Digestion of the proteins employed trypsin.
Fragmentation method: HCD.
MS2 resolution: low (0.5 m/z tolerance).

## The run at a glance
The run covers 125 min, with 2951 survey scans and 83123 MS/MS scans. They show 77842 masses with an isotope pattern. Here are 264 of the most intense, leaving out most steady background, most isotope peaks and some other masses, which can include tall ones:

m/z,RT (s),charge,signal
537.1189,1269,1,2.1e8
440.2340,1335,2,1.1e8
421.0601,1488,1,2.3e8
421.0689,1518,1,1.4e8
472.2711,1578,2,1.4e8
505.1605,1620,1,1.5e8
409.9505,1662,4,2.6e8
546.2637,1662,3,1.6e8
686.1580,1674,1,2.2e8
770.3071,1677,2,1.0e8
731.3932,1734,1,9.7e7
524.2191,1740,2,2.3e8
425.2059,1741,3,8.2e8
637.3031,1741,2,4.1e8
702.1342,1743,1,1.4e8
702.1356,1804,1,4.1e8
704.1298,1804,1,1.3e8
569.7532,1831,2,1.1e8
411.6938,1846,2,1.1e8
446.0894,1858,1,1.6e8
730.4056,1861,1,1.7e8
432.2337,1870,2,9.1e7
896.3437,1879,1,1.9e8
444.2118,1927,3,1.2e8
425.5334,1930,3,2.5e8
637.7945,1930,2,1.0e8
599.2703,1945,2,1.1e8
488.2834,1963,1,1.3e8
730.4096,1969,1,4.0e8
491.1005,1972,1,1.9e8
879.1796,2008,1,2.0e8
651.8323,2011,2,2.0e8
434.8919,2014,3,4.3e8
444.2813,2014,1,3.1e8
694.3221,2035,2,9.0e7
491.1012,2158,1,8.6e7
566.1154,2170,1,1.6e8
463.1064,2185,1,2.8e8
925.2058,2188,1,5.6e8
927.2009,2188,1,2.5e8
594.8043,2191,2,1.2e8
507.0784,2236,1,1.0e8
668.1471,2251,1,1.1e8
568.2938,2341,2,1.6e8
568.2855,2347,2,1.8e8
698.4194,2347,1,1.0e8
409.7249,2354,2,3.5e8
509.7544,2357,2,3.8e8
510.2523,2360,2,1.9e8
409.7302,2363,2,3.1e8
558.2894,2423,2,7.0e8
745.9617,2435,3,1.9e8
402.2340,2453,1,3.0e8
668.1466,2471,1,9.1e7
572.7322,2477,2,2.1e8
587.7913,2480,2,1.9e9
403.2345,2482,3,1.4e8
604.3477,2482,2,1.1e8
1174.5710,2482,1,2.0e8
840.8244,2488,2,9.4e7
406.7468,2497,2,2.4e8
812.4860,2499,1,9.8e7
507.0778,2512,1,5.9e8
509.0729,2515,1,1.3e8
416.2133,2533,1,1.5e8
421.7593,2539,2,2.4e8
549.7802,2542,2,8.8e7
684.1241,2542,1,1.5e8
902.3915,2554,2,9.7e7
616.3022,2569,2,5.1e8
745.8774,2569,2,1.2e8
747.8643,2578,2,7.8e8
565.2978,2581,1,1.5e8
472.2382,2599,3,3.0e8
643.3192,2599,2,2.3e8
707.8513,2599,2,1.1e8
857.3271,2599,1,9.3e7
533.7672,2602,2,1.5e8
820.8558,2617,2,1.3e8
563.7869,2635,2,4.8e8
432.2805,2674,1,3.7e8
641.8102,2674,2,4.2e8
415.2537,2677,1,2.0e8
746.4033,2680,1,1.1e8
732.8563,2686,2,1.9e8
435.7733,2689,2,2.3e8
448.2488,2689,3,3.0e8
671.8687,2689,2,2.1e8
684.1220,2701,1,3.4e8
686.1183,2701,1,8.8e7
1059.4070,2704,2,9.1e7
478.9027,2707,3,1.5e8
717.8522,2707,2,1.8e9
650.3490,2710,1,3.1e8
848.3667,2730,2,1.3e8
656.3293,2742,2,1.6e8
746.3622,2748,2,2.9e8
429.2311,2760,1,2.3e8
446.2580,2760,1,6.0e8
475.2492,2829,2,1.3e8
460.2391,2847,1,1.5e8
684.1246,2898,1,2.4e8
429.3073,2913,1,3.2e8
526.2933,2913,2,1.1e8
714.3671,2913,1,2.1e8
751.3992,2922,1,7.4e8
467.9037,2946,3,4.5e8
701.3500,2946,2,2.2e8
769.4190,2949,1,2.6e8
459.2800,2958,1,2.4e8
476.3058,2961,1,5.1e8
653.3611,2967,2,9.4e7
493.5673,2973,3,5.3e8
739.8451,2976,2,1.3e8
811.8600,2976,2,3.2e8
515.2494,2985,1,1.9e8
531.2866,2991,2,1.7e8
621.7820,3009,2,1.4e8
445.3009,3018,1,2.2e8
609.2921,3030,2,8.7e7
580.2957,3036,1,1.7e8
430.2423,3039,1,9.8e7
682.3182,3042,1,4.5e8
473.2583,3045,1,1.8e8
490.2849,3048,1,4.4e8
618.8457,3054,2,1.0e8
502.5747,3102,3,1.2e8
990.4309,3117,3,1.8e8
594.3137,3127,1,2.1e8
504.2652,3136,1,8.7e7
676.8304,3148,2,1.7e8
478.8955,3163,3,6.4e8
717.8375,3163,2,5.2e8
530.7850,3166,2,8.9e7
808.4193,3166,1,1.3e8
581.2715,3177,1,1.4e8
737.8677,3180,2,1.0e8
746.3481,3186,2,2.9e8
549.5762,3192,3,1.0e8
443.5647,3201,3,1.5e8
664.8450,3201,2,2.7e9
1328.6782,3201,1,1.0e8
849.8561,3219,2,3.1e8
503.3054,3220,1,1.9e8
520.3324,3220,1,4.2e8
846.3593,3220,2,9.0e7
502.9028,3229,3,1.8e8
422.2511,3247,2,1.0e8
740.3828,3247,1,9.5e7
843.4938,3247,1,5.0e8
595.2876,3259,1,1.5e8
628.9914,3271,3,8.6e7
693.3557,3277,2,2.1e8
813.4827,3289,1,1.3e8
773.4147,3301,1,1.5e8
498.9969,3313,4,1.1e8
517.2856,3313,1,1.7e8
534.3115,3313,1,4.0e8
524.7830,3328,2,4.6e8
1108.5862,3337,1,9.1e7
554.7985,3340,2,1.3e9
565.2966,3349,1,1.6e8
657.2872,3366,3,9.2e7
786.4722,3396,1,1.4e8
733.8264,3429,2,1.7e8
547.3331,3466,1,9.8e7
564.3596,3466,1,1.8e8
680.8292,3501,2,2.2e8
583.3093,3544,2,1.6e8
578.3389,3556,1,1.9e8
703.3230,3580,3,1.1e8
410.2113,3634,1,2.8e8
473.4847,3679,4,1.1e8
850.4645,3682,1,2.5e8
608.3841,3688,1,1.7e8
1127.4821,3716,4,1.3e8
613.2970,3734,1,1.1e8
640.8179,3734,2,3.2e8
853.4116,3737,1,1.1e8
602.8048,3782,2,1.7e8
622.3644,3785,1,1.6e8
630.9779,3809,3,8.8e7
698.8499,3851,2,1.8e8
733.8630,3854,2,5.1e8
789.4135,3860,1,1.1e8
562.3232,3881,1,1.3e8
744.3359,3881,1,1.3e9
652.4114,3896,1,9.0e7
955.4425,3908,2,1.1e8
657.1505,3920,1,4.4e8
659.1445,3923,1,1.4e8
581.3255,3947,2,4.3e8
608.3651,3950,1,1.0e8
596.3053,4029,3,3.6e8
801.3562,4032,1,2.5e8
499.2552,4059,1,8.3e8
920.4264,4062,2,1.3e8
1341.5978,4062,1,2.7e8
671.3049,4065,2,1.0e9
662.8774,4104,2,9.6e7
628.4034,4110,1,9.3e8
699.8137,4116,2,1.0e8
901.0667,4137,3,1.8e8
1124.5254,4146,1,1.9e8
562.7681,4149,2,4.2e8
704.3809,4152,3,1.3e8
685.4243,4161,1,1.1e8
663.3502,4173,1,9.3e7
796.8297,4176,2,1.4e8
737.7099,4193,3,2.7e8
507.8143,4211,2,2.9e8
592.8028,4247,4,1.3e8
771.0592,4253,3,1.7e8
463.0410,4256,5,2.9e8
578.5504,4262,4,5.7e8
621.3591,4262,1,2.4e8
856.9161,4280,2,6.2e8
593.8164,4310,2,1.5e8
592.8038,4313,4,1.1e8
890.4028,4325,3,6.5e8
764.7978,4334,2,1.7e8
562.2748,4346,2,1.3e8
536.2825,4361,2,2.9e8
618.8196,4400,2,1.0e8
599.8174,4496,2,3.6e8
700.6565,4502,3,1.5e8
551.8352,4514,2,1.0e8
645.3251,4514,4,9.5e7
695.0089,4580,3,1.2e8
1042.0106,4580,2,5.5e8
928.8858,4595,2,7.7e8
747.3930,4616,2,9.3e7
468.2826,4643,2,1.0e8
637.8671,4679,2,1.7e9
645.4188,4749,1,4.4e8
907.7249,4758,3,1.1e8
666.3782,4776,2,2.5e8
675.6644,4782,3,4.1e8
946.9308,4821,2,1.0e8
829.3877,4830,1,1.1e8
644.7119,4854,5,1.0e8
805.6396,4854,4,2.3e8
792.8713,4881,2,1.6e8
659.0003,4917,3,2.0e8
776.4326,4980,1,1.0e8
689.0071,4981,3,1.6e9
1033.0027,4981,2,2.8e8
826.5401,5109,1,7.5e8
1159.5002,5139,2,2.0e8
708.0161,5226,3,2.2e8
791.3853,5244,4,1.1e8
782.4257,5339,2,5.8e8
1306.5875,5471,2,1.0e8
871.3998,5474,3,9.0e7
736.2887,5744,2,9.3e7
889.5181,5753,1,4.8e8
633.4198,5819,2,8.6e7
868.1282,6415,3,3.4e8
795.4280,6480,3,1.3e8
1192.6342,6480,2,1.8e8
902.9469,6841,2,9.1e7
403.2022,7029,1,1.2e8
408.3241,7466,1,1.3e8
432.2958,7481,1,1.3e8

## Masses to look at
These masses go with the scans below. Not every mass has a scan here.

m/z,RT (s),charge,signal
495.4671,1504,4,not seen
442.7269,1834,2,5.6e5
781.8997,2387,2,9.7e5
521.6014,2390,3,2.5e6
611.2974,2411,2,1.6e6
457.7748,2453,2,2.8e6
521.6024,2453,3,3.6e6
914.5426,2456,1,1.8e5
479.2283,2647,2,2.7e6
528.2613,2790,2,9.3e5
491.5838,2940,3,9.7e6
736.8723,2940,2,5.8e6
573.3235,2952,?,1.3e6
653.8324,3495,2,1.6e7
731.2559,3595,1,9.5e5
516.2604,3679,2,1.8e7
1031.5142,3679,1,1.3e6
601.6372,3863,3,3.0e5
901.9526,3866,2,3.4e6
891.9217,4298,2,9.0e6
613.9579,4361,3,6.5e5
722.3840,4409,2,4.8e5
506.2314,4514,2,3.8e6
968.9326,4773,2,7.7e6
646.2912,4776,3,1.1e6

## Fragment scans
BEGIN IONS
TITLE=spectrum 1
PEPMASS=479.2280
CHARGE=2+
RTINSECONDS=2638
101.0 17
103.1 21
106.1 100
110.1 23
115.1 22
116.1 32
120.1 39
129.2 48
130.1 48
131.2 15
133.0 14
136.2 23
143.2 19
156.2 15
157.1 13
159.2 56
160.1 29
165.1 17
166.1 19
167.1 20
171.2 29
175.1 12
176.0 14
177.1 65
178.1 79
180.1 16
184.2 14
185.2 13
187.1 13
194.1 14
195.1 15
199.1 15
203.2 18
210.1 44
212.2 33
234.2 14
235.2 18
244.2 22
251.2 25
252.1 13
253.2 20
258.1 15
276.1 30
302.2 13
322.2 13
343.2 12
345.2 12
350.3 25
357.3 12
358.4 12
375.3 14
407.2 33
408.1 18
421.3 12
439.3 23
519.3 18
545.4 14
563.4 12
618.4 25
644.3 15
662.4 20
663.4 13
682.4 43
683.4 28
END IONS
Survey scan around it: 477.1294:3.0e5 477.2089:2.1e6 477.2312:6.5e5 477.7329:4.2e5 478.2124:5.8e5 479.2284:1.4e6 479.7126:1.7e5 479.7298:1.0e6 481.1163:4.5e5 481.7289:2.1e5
Sequences that fit:
- M(ox)KYWGVAS (confidence 98%)
Annotated peaks:
  106.1 y1
  177.1 y2
  519.3 y5
  682.4 y6
  439.3 b3
  421.3 b3-H2O
  120.1 a1
  258.1 b2-H2O or y3-H2O
  276.1 y3 or b2
  136.2 Y immonium
  159.2 W immonium

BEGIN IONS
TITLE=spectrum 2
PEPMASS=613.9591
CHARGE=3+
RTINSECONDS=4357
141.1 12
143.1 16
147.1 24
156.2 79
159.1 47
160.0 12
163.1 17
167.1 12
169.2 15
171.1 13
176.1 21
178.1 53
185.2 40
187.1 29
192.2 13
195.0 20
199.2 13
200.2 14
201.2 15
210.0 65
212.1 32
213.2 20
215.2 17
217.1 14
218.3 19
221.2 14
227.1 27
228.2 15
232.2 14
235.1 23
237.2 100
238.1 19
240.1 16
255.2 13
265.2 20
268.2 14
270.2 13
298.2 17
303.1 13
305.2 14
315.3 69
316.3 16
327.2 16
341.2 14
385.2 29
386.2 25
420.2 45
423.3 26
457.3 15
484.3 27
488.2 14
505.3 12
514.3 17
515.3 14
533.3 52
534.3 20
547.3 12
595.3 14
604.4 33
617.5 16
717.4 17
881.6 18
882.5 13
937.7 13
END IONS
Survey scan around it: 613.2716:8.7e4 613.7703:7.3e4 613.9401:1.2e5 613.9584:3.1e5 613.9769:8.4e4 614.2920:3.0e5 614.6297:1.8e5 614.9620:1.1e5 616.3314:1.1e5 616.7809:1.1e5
Sequences that fit:
- (cam)-SC(cam)DLALLETYC(cam)AAPAK (confidence 75%)
- something else (confidence 25%)
Annotated peaks:
  147.1 y1
  218.3 y2
  315.3 y3
  457.3 y5
  617.5 y6
  881.6 y8
  305.2 b2
  420.2 b3
  533.3 b4
  604.4 b5
  717.4 b6
  200.2 y2-H2O
  201.2 y2-NH3
  534.3 b4+i
  882.5 y8+i

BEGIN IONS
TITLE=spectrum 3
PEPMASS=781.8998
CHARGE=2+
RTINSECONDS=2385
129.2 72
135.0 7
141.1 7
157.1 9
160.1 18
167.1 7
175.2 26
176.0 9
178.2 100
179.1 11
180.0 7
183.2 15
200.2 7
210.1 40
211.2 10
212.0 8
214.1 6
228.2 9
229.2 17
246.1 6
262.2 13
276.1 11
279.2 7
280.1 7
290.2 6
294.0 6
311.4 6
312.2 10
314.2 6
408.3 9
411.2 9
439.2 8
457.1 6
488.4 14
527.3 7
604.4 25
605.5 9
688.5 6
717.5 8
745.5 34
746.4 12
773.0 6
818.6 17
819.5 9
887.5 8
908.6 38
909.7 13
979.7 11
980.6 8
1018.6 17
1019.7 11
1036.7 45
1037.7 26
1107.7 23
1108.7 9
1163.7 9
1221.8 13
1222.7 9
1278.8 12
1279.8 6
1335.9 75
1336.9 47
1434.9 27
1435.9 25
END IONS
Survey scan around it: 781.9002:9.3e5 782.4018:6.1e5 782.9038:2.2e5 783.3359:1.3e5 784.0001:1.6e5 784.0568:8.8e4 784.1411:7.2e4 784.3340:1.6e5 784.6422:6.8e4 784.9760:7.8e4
Sequences that fit:
- KVGGNAGAYGAEALER (confidence 99%)
Annotated peaks:
  175.2 y1
  488.4 y4
  688.5 y6
  745.5 y7
  908.6 y8
  979.7 y9
  1036.7 y10
  1107.7 y11
  1221.8 y12
  1278.8 y13
  1335.9 y14
  1434.9 y15
  228.2 b2
  527.3 b6
  818.6 b9
  157.1 y1-H2O
  1018.6 y10-H2O
  439.2 b5-NH3
  200.2 a2
  314.2 a4
  773.0 precursor-H2O^2
  746.4 y7+i
  819.5 b9+i
  909.7 y8+i
  980.6 y9+i
  1019.7 y10-H2O+i
  1037.7 y10+i
  1108.7 y11+i
  1222.7 y12+i
  1279.8 y13+i
  1336.9 y14+i
  1435.9 y15+i

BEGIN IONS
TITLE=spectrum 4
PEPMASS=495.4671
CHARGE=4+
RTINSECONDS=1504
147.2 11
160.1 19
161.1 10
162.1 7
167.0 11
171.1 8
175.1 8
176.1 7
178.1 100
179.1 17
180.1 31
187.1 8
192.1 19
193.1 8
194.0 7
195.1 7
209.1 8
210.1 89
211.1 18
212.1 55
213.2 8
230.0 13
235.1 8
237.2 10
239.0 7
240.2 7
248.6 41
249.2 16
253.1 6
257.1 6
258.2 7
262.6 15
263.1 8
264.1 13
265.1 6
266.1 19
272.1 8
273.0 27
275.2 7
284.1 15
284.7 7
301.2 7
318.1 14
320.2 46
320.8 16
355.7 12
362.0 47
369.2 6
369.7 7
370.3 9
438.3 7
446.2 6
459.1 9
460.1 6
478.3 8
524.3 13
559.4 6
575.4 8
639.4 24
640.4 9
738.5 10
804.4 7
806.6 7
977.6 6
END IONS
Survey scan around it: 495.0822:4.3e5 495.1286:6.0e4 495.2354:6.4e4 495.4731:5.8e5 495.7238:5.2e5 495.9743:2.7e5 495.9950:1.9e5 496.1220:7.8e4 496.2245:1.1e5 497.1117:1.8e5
Sequences that fit:
- DRDHDVYTGNC(cam)AHYQK (confidence 99%)
Annotated peaks:
  147.2 y1
  275.2 y2
  438.3 y3
  575.4 y4
  806.6 y6
  977.6 y8
  272.1 b2
  524.3 b4
  262.6 b4^2
  639.4 b5
  320.2 b5^2
  738.5 b6
  369.7 b6^2
  258.2 y2-NH3
  369.2 b3-H2O
  640.4 b5+i

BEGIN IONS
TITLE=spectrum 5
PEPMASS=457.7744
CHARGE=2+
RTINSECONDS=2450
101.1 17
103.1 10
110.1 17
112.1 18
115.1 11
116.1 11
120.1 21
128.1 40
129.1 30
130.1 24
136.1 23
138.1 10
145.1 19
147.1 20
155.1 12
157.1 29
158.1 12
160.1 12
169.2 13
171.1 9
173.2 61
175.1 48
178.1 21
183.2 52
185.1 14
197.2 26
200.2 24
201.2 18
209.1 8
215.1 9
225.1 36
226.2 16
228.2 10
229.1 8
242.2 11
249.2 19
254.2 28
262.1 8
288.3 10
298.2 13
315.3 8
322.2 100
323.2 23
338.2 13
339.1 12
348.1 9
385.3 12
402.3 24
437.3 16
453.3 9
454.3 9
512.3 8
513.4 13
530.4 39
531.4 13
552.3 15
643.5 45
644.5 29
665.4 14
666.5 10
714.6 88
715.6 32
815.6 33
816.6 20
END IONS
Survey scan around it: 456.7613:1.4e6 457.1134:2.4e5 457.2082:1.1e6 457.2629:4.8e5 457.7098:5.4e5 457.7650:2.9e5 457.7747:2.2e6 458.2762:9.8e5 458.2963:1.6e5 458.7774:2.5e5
Sequences that fit:
- VTALQNLR (confidence 99%)
Annotated peaks:
  175.1 y1
  288.3 y2
  402.3 y3
  530.4 y4
  643.5 y5
  322.2 y5^2
  714.6 y6
  815.6 y7
  201.2 b2
  385.3 b4
  513.4 b5
  157.1 y1-H2O
  183.2 b2-H2O
  254.2 b3-H2O
  173.2 a2
  531.4 y4+i
  715.6 y6+i
  816.6 y7+i

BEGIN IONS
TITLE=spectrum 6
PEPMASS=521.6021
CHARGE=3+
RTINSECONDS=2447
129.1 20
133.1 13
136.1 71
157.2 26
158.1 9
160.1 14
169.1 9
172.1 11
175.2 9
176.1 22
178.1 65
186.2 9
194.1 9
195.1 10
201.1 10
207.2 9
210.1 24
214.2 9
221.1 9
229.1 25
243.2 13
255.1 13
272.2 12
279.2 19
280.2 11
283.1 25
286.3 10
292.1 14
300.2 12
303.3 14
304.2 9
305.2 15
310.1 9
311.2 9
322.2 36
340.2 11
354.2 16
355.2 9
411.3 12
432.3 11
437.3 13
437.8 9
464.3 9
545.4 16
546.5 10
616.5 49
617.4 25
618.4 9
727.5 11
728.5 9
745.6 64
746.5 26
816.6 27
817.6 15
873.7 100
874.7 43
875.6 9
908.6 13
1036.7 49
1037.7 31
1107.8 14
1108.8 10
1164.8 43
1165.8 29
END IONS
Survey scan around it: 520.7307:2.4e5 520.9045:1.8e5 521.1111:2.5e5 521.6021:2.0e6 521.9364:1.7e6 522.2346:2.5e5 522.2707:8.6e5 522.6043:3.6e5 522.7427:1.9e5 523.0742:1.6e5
Sequences that fit: unidentified

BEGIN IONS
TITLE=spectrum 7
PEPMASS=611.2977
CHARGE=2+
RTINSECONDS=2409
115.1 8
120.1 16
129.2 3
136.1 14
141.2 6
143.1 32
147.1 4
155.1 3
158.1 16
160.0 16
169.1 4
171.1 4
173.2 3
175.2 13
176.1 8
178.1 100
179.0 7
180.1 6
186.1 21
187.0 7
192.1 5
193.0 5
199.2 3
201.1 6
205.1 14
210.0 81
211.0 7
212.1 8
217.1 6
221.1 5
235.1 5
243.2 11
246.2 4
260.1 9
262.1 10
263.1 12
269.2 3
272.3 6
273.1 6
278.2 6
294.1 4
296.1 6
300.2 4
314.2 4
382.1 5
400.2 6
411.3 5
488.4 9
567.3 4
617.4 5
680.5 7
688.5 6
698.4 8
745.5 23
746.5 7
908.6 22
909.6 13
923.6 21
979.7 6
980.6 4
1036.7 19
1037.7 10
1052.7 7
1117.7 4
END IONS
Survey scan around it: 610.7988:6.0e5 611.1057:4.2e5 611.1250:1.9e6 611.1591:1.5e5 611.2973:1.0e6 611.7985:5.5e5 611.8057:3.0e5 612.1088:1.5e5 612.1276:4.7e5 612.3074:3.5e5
Compared with scan 3, the neutral mass is about 341.20 Da lighter. The peaks in common include scan 3's y1, y4, y6, y7, y8, y9 and y10. Shifted by that mass: scan 3's b6 to 186.1 (b2 here).
Sequences that fit:
- NAGAYGAEALER (confidence 99%)
Annotated peaks:
  175.2 y1
  488.4 y4
  617.4 y5
  688.5 y6
  745.5 y7
  908.6 y8
  979.7 y9
  1036.7 y10
  186.1 b2
  243.2 b3
  314.2 b4
  169.1 b2-NH3
  296.1 b4-H2O
  158.1 a2 or y1-NH3
  136.1 Y immonium
  746.5 y7+i
  909.6 y8+i
  980.6 y9+i
  1037.7 y10+i

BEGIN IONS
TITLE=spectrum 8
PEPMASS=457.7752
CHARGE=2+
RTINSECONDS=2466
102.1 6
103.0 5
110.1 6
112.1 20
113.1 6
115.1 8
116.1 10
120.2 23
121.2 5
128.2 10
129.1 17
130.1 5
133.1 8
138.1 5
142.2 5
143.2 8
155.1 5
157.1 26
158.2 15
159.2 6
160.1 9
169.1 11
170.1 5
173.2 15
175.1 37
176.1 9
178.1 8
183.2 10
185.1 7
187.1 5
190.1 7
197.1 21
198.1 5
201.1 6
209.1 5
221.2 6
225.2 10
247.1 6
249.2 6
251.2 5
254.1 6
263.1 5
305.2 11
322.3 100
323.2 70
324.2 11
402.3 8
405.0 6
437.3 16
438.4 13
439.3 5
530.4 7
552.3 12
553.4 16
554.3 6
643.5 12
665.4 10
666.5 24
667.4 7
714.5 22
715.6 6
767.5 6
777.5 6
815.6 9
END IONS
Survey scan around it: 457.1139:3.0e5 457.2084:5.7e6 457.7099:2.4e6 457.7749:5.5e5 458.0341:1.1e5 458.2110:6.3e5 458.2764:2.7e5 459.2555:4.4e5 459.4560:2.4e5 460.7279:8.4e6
The same precursor as scan 5 and at about the same time. The peaks in common include scan 5's b2, y1, y3, y4, y5, y5^2, y6 and y7.
Sequences that fit:
- VTALQNLR (confidence 99%)
Annotated peaks:
  175.1 y1
  402.3 y3
  530.4 y4
  643.5 y5
  322.3 y5^2
  714.5 y6
  815.6 y7
  201.1 b2
  157.1 y1-H2O
  183.2 b2-H2O
  254.1 b3-H2O
  173.2 a2
  715.6 y6+i

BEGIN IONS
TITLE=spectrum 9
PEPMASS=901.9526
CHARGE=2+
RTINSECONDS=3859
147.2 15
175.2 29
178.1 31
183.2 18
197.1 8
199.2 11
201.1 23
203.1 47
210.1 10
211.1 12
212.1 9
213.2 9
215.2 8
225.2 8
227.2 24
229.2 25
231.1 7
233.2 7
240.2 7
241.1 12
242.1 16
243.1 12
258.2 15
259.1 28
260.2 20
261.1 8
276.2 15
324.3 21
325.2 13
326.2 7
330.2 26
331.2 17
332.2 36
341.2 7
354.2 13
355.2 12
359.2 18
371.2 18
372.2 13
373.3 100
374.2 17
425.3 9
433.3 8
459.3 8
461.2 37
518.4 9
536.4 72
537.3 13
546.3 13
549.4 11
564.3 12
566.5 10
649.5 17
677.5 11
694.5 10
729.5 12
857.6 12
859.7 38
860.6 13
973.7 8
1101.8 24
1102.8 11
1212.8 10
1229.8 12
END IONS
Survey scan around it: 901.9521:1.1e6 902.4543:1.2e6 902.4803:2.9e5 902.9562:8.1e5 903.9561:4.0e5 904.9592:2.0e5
Sequences that fit:
- MAEEIQGANPILYPEK (confidence 99%)
Annotated peaks:
  147.2 y1
  276.2 y2
  373.3 y3
  536.4 y4
  649.5 y5
  859.7 y7
  973.7 y8
  1101.8 y10
  1229.8 y11
  203.1 b2
  332.2 b3
  461.2 b4
  518.4 y4-H2O
  175.2 a2
  433.3 a4
  546.3 a5
  374.2 y3+i
  537.3 y4+i
  860.6 y7+i
  1102.8 y10+i

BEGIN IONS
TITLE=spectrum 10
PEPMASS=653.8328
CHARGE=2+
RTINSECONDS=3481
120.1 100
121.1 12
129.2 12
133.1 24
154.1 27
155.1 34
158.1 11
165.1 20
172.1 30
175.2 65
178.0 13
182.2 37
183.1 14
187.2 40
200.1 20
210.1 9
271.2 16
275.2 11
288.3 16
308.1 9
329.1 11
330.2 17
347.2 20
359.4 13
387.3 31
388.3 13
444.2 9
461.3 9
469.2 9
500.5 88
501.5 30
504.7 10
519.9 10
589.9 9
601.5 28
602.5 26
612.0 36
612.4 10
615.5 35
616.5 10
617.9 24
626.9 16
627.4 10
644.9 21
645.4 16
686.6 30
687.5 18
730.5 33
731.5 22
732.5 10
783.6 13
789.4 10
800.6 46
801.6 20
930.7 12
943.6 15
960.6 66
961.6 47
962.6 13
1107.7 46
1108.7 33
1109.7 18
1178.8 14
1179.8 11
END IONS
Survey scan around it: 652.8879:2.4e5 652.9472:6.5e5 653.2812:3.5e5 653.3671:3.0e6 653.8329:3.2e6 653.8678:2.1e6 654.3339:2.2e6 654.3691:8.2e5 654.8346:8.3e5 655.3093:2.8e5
Sequences that fit:
- QAFC(cam)NADIVIR (confidence 99%)
Annotated peaks:
  175.2 y1
  288.3 y2
  387.3 y3
  500.5 y4
  615.5 y5
  686.6 y6
  800.6 y7
  960.6 y8
  1107.7 y9
  1178.8 y10
  589.9 y10^2
  200.1 b2
  347.2 b3
  783.6 y7-NH3
  182.2 b2-H2O
  330.2 b3-NH3
  789.4 b7-H2O
  644.9 precursor-H2O^2
  120.1 F immonium
  501.5 y4+i
  616.5 y5+i
  687.5 y6+i
  801.6 y7+i
  961.6 y8+i
  1108.7 y9+i
  1179.8 y10+i

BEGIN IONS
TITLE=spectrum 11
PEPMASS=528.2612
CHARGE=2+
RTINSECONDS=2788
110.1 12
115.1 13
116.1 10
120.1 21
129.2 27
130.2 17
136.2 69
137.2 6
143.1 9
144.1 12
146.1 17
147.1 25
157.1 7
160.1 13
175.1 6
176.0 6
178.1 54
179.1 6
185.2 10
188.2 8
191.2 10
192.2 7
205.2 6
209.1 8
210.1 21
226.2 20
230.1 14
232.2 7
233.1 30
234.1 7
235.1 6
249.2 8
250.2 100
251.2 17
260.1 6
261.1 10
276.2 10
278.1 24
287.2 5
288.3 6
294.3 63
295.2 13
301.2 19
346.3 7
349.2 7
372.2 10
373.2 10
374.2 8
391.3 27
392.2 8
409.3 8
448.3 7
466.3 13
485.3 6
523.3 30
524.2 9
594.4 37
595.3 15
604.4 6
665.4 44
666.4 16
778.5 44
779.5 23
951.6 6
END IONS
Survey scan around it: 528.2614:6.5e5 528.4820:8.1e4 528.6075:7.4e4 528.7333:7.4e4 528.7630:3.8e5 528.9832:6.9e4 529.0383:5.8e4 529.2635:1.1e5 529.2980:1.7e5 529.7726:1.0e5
Sequences that fit:
- NYLAAGGDFK (confidence 99%)
Annotated peaks:
  147.1 y1
  294.3 y2
  409.3 y3
  466.3 y4
  523.3 y5
  594.4 y6
  665.4 y7
  778.5 y8
  278.1 b2
  391.3 b3
  129.2 y1-H2O
  276.2 y2-H2O
  448.3 y4-H2O
  260.1 b2-H2O
  261.1 b2-NH3
  250.2 a2
  120.1 F immonium
  136.2 Y immonium
  524.2 y5+i
  595.3 y6+i
  666.4 y7+i
  779.5 y8+i

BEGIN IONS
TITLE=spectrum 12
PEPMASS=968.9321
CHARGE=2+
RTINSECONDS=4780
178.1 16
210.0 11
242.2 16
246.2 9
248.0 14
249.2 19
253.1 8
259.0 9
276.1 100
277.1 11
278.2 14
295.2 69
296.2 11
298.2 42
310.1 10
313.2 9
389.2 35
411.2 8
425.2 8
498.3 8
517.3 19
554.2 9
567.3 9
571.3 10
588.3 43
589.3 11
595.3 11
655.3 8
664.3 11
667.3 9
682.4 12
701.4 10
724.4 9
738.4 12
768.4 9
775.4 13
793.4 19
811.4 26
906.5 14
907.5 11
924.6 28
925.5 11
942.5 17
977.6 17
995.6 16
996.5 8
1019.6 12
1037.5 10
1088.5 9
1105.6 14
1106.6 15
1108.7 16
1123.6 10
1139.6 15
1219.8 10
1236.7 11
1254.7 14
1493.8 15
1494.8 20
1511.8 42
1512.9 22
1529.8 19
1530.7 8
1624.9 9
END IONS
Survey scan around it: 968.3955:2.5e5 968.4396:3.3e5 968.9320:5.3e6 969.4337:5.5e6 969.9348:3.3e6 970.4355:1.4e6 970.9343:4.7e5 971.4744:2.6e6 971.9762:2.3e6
Sequences that fit:
- DC(cam)LQALEDGHDTSSIYL (confidence 99%)
Annotated peaks:
  295.2 y2
  554.2 y10^2
  1236.7 y11
  276.1 b2
  389.2 b3
  517.3 b4
  588.3 b5
  701.4 b6
  1139.6 b10
  1254.7 b11
  1529.8 b14
  278.2 y2-NH3
  571.3 b5-NH3
  1511.8 b14-H2O
  589.3 b5+i
  1512.9 b14-H2O+i
  1530.7 b14+i

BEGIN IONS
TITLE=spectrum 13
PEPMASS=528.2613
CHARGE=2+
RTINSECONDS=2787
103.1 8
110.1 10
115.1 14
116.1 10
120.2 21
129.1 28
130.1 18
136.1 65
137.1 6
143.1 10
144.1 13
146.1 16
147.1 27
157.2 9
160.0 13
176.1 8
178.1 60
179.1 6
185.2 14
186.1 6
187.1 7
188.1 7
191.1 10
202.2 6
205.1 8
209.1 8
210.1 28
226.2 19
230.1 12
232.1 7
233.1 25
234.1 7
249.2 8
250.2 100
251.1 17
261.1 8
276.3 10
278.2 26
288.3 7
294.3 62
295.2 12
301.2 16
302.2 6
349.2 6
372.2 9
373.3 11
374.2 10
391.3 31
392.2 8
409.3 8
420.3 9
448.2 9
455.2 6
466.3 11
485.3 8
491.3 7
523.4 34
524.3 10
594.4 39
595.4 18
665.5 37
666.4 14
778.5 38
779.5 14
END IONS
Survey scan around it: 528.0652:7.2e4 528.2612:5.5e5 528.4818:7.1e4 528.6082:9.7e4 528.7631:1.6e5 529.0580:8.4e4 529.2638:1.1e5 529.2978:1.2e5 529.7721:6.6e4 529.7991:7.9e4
Same precursor as scan 11 and at about the same time. Shared peaks include that scan's y1, y2, y3, y4, y5, y6, y7 and y8.
Sequences that fit:
- NYLAAGGDFK (confidence 99%)
Annotated peaks:
  147.1 y1
  294.3 y2
  409.3 y3
  466.3 y4
  523.4 y5
  594.4 y6
  665.5 y7
  778.5 y8
  278.2 b2
  391.3 b3
  129.1 y1-H2O
  276.3 y2-H2O
  261.1 b2-NH3
  373.3 b3-H2O
  250.2 a2
  120.2 F immonium
  136.1 Y immonium
  524.3 y5+i
  595.4 y6+i
  666.4 y7+i
  779.5 y8+i

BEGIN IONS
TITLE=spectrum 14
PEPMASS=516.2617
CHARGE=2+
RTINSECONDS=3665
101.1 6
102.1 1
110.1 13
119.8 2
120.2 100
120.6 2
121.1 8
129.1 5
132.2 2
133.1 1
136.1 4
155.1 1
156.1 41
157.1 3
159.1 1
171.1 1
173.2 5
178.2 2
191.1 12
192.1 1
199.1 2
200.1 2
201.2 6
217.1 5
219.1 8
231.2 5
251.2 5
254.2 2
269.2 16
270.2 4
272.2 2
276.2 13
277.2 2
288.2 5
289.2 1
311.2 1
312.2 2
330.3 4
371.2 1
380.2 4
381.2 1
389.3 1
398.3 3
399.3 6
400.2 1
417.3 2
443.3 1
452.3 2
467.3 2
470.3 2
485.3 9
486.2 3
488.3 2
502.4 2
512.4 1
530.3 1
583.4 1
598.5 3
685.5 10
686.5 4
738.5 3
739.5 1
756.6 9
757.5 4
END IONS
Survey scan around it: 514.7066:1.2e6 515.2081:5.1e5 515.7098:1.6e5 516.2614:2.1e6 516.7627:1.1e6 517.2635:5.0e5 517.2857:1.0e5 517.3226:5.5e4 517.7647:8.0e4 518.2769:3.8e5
Sequences that fit:
- GAFASLSELH (confidence 99%)
Annotated peaks:
  156.1 y1
  269.2 y2
  398.3 y3
  485.3 y4
  598.5 y5
  685.5 y6
  756.6 y7
  452.3 y8^2
  129.1 b2
  276.2 b3
  251.2 y2-H2O
  380.2 y3-H2O
  467.3 y4-H2O
  738.5 y7-H2O
  101.1 a2
  110.1 H immonium
  120.2 F immonium
  381.2 y3-H2O+i
  486.2 y4+i
  686.5 y6+i
  739.5 y7-H2O+i
  757.5 y7+i

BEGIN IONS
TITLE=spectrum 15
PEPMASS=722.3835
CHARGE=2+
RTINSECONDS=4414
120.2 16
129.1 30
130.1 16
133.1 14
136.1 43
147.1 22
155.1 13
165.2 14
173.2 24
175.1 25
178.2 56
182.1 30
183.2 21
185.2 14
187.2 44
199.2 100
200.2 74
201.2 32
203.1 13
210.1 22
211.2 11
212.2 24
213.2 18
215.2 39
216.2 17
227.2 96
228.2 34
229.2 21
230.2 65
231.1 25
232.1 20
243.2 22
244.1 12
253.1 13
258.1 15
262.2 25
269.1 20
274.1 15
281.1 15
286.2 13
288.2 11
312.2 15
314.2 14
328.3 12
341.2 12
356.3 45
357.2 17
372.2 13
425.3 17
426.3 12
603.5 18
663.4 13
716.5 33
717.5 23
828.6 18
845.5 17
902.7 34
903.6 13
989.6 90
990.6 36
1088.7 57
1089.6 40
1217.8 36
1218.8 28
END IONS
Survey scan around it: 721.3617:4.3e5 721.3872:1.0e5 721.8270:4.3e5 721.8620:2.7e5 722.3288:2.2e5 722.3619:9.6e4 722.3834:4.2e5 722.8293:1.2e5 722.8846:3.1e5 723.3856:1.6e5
Sequences that fit:
- LLEVSGELANGWR (confidence 99%)
Annotated peaks:
  175.1 y1
  603.5 y5
  716.5 y6
  845.5 y7
  902.7 y8
  989.6 y9
  1088.7 y10
  1217.8 y11
  227.2 b2
  356.3 b3
  199.2 a2
  328.3 a3
  903.6 y8+i
  990.6 y9+i
  1089.6 y10+i
  1218.8 y11+i

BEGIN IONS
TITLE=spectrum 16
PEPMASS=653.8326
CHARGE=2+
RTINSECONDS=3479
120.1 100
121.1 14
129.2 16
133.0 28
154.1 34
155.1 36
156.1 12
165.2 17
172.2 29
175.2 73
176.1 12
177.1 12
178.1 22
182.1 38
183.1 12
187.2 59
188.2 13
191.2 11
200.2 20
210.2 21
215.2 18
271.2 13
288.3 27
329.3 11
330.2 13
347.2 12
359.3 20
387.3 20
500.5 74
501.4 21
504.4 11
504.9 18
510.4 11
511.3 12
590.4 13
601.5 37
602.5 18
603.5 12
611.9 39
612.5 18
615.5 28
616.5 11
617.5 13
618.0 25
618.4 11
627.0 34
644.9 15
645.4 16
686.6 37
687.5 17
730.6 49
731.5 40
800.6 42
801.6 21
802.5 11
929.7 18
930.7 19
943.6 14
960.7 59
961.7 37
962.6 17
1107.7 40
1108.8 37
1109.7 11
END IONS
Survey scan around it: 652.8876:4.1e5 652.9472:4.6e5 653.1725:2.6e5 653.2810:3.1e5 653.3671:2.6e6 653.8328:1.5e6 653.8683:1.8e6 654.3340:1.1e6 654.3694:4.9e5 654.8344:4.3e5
The same precursor as scan 10 and at about the same time. Shared peaks include that scan's y2, y3, y4, y5, y6, y7, y8 and y9.
Sequences that fit:
- QAFC(cam)NADIVIR (confidence 99%)
Annotated peaks:
  175.2 y1
  288.3 y2
  387.3 y3
  500.5 y4
  615.5 y5
  686.6 y6
  800.6 y7
  960.7 y8
  1107.7 y9
  200.2 b2
  347.2 b3
  943.6 y8-NH3
  329.3 b3-H2O
  330.2 b3-NH3
  172.2 a2
  644.9 precursor-H2O^2
  120.1 F immonium
  501.4 y4+i
  616.5 y5+i
  687.5 y6+i
  801.6 y7+i
  961.7 y8+i

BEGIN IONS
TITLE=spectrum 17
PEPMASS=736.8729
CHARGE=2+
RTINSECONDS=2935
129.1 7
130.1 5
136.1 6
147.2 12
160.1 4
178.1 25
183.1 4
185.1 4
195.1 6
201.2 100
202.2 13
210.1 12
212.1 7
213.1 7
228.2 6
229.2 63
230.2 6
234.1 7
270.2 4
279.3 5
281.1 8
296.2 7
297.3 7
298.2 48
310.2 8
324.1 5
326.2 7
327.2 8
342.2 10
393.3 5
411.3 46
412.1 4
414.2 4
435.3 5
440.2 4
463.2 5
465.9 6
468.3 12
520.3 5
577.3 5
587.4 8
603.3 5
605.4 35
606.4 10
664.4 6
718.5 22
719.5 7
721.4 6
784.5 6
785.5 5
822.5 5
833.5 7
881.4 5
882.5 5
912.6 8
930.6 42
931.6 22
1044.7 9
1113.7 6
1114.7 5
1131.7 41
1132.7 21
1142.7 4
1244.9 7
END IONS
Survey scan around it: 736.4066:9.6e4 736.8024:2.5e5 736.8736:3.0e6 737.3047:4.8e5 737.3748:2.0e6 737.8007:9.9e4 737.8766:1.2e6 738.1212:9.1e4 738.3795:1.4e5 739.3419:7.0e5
Sequences that fit:
- DLISNPDIHGTYK (confidence 99%)
Annotated peaks:
  147.2 y1
  310.2 y2
  411.3 y3
  468.3 y4
  605.4 y5
  718.5 y6
  833.5 y7
  930.6 y8
  465.9 y8^2
  1131.7 y10
  229.2 b2
  342.2 b3
  129.1 y1-H2O
  393.3 y3-H2O
  587.4 y5-H2O
  912.6 y8-H2O
  1113.7 y10-H2O
  201.2 a2
  1044.7 y9 or b10-H2O
  136.1 Y immonium
  606.4 y5+i
  719.5 y6+i
  931.6 y8+i
  1132.7 y10+i

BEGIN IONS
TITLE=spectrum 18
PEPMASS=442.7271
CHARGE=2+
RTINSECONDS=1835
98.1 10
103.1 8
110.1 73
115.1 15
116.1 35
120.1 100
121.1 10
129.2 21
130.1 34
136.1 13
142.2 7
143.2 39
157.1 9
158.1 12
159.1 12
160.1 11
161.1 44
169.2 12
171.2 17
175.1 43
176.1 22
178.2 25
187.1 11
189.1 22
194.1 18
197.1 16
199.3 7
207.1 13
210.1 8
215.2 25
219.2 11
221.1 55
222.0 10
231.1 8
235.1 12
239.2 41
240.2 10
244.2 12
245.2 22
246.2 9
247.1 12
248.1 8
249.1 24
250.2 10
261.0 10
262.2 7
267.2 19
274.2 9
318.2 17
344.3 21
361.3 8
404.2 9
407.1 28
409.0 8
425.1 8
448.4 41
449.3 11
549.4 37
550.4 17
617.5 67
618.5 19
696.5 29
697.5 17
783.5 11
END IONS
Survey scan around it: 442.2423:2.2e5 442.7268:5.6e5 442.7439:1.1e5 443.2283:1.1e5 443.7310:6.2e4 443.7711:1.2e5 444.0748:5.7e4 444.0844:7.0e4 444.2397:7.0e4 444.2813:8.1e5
Sequences that fit:
- TSFTSVSR (confidence 99%)
Annotated peaks:
  175.1 y1
  361.3 y3
  448.4 y4
  549.4 y5
  696.5 y6
  783.5 y7
  189.1 b2
  157.1 y1-H2O
  244.2 y2-H2O
  245.2 y2-NH3
  344.3 y3-NH3
  171.2 b2-H2O
  318.2 b3-H2O
  161.1 a2
  120.1 F immonium
  449.3 y4+i
  550.4 y5+i
  697.5 y6+i

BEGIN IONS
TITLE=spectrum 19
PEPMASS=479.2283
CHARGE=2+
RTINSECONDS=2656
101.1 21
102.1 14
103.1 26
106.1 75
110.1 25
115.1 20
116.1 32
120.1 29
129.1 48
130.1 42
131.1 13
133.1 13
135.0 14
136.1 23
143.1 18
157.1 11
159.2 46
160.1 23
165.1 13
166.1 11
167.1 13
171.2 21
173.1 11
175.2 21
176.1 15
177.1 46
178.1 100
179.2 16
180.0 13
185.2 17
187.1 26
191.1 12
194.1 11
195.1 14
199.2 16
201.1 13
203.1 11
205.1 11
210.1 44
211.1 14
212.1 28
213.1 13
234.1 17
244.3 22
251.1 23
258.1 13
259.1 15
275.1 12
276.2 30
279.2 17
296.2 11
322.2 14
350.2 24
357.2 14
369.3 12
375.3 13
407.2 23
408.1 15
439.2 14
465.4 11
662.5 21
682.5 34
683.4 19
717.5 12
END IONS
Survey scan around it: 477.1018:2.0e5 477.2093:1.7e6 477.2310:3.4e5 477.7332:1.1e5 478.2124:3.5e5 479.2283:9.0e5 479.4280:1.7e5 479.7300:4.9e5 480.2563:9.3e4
Same precursor as scan 1 and at about the same time. Shared peaks include scan 1's b3, y1, y2 and y6.
Sequences that fit:
- M(ox)KYWGVAS (confidence 98%)
Annotated peaks:
  106.1 y1
  177.1 y2
  682.5 y6
  439.2 b3
  259.1 b2-NH3
  120.1 a1
  258.1 b2-H2O or y3-H2O
  276.2 y3 or b2
  136.1 Y immonium
  159.2 W immonium
  683.4 y6+i

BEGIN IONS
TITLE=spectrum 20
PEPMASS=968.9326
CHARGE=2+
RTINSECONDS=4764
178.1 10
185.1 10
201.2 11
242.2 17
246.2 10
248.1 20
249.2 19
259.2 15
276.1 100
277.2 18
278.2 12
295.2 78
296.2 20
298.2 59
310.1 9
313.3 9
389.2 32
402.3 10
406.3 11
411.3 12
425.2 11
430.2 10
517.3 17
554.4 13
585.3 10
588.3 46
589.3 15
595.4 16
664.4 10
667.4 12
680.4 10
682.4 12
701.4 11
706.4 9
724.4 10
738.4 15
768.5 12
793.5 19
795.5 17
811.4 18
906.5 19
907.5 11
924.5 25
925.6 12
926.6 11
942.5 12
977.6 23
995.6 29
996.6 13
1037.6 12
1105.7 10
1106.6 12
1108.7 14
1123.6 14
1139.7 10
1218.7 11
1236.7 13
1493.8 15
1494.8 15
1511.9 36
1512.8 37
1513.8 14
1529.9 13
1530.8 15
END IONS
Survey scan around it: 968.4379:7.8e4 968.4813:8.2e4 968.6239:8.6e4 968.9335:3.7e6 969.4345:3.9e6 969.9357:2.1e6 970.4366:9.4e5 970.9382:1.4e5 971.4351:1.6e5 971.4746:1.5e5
Same precursor as scan 12 and at about the same time. Shared peaks include that scan's b2, b3, b4, b5, b6, y2, y10^2 and y11.
Sequences that fit:
- DC(cam)LQALEDGHDTSSIYL (confidence 99%)
Annotated peaks:
  295.2 y2
  554.4 y10^2
  1236.7 y11
  276.1 b2
  389.2 b3
  517.3 b4
  588.3 b5
  701.4 b6
  248.1 a2
  589.3 b5+i

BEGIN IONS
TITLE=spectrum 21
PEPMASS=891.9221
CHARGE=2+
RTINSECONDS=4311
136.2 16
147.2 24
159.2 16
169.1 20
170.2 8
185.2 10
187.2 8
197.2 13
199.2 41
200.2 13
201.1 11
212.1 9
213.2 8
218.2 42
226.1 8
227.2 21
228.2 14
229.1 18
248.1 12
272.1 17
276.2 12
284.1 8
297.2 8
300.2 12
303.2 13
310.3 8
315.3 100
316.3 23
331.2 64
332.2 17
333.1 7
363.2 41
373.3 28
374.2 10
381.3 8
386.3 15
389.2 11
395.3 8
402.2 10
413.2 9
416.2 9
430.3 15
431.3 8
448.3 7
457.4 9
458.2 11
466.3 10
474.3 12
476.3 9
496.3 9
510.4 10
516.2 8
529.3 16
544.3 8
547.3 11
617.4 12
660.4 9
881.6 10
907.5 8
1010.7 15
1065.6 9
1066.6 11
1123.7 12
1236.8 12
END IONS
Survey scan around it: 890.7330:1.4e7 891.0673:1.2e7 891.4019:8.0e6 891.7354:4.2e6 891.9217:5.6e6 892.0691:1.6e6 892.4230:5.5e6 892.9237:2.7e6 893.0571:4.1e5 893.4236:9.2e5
Sequences that fit:
- SC(cam)DLALLETYC(cam)AAPAK (confidence 99%)
Annotated peaks:
  147.2 y1
  218.2 y2
  315.3 y3
  386.3 y4
  457.4 y5
  617.4 y6
  881.6 y8
  1010.7 y9
  1123.7 y10
  1236.8 y11
  248.1 b2
  363.2 b3
  476.3 b4
  547.3 b5
  660.4 b6
  297.2 y3-H2O
  458.2 b4-H2O
  529.3 b5-H2O
  448.3 a4
  136.2 Y immonium

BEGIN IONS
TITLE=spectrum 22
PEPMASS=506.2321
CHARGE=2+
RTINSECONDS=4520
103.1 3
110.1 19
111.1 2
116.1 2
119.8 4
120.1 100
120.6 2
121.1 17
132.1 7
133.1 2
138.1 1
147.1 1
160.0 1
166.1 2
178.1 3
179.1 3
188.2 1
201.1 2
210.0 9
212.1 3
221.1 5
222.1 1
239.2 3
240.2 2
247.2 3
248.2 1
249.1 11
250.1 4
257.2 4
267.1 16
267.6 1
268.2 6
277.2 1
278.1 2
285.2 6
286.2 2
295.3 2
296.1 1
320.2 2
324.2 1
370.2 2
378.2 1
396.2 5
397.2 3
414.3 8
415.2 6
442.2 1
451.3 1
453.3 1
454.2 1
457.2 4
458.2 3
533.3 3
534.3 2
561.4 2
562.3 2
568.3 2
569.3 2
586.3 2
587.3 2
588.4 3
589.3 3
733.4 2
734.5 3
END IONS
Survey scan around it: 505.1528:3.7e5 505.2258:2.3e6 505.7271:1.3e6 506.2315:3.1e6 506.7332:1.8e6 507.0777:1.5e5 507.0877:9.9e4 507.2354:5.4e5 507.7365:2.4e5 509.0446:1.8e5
Sequences that fit:
- FFEHFGDL (confidence 50%)
- something else (confidence 50%)
Annotated peaks:
  132.1 y1
  247.2 y2
  588.4 y5
  295.3 b2
  561.4 b4
  267.1 a2
  396.2 a3
  533.3 a4
  110.1 H immonium

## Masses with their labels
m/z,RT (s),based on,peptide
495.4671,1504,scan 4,DRDHDVYTGNC(cam)AHYQK
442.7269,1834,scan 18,TSFTSVSR
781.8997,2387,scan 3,KVGGNAGAYGAEALER
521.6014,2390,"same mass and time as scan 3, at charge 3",KVGGNAGAYGAEALER
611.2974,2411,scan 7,NAGAYGAEALER
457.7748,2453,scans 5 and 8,VTALQNLR
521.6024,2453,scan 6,unassigned
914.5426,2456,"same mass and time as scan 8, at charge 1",VTALQNLR
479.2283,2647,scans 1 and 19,M(ox)KYWGVAS
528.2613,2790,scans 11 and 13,NYLAAGGDFK
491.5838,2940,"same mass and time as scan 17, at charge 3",DLISNPDIHGTYK
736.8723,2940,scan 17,DLISNPDIHGTYK
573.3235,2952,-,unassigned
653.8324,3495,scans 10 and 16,QAFC(cam)NADIVIR
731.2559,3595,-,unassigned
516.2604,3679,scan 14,GAFASLSELH
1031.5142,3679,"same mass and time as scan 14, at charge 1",GAFASLSELH
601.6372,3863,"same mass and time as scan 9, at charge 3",MAEEIQGANPILYPEK
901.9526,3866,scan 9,MAEEIQGANPILYPEK
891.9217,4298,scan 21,SC(cam)DLALLETYC(cam)AAPAK
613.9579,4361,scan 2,(cam)-SC(cam)DLALLETYC(cam)AAPAK (uncertain)
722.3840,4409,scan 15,LLEVSGELANGWR
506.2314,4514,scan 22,FFEHFGDL (only a guess)
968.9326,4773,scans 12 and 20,DC(cam)LQALEDGHDTSSIYL
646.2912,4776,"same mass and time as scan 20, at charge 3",DC(cam)LQALEDGHDTSSIYL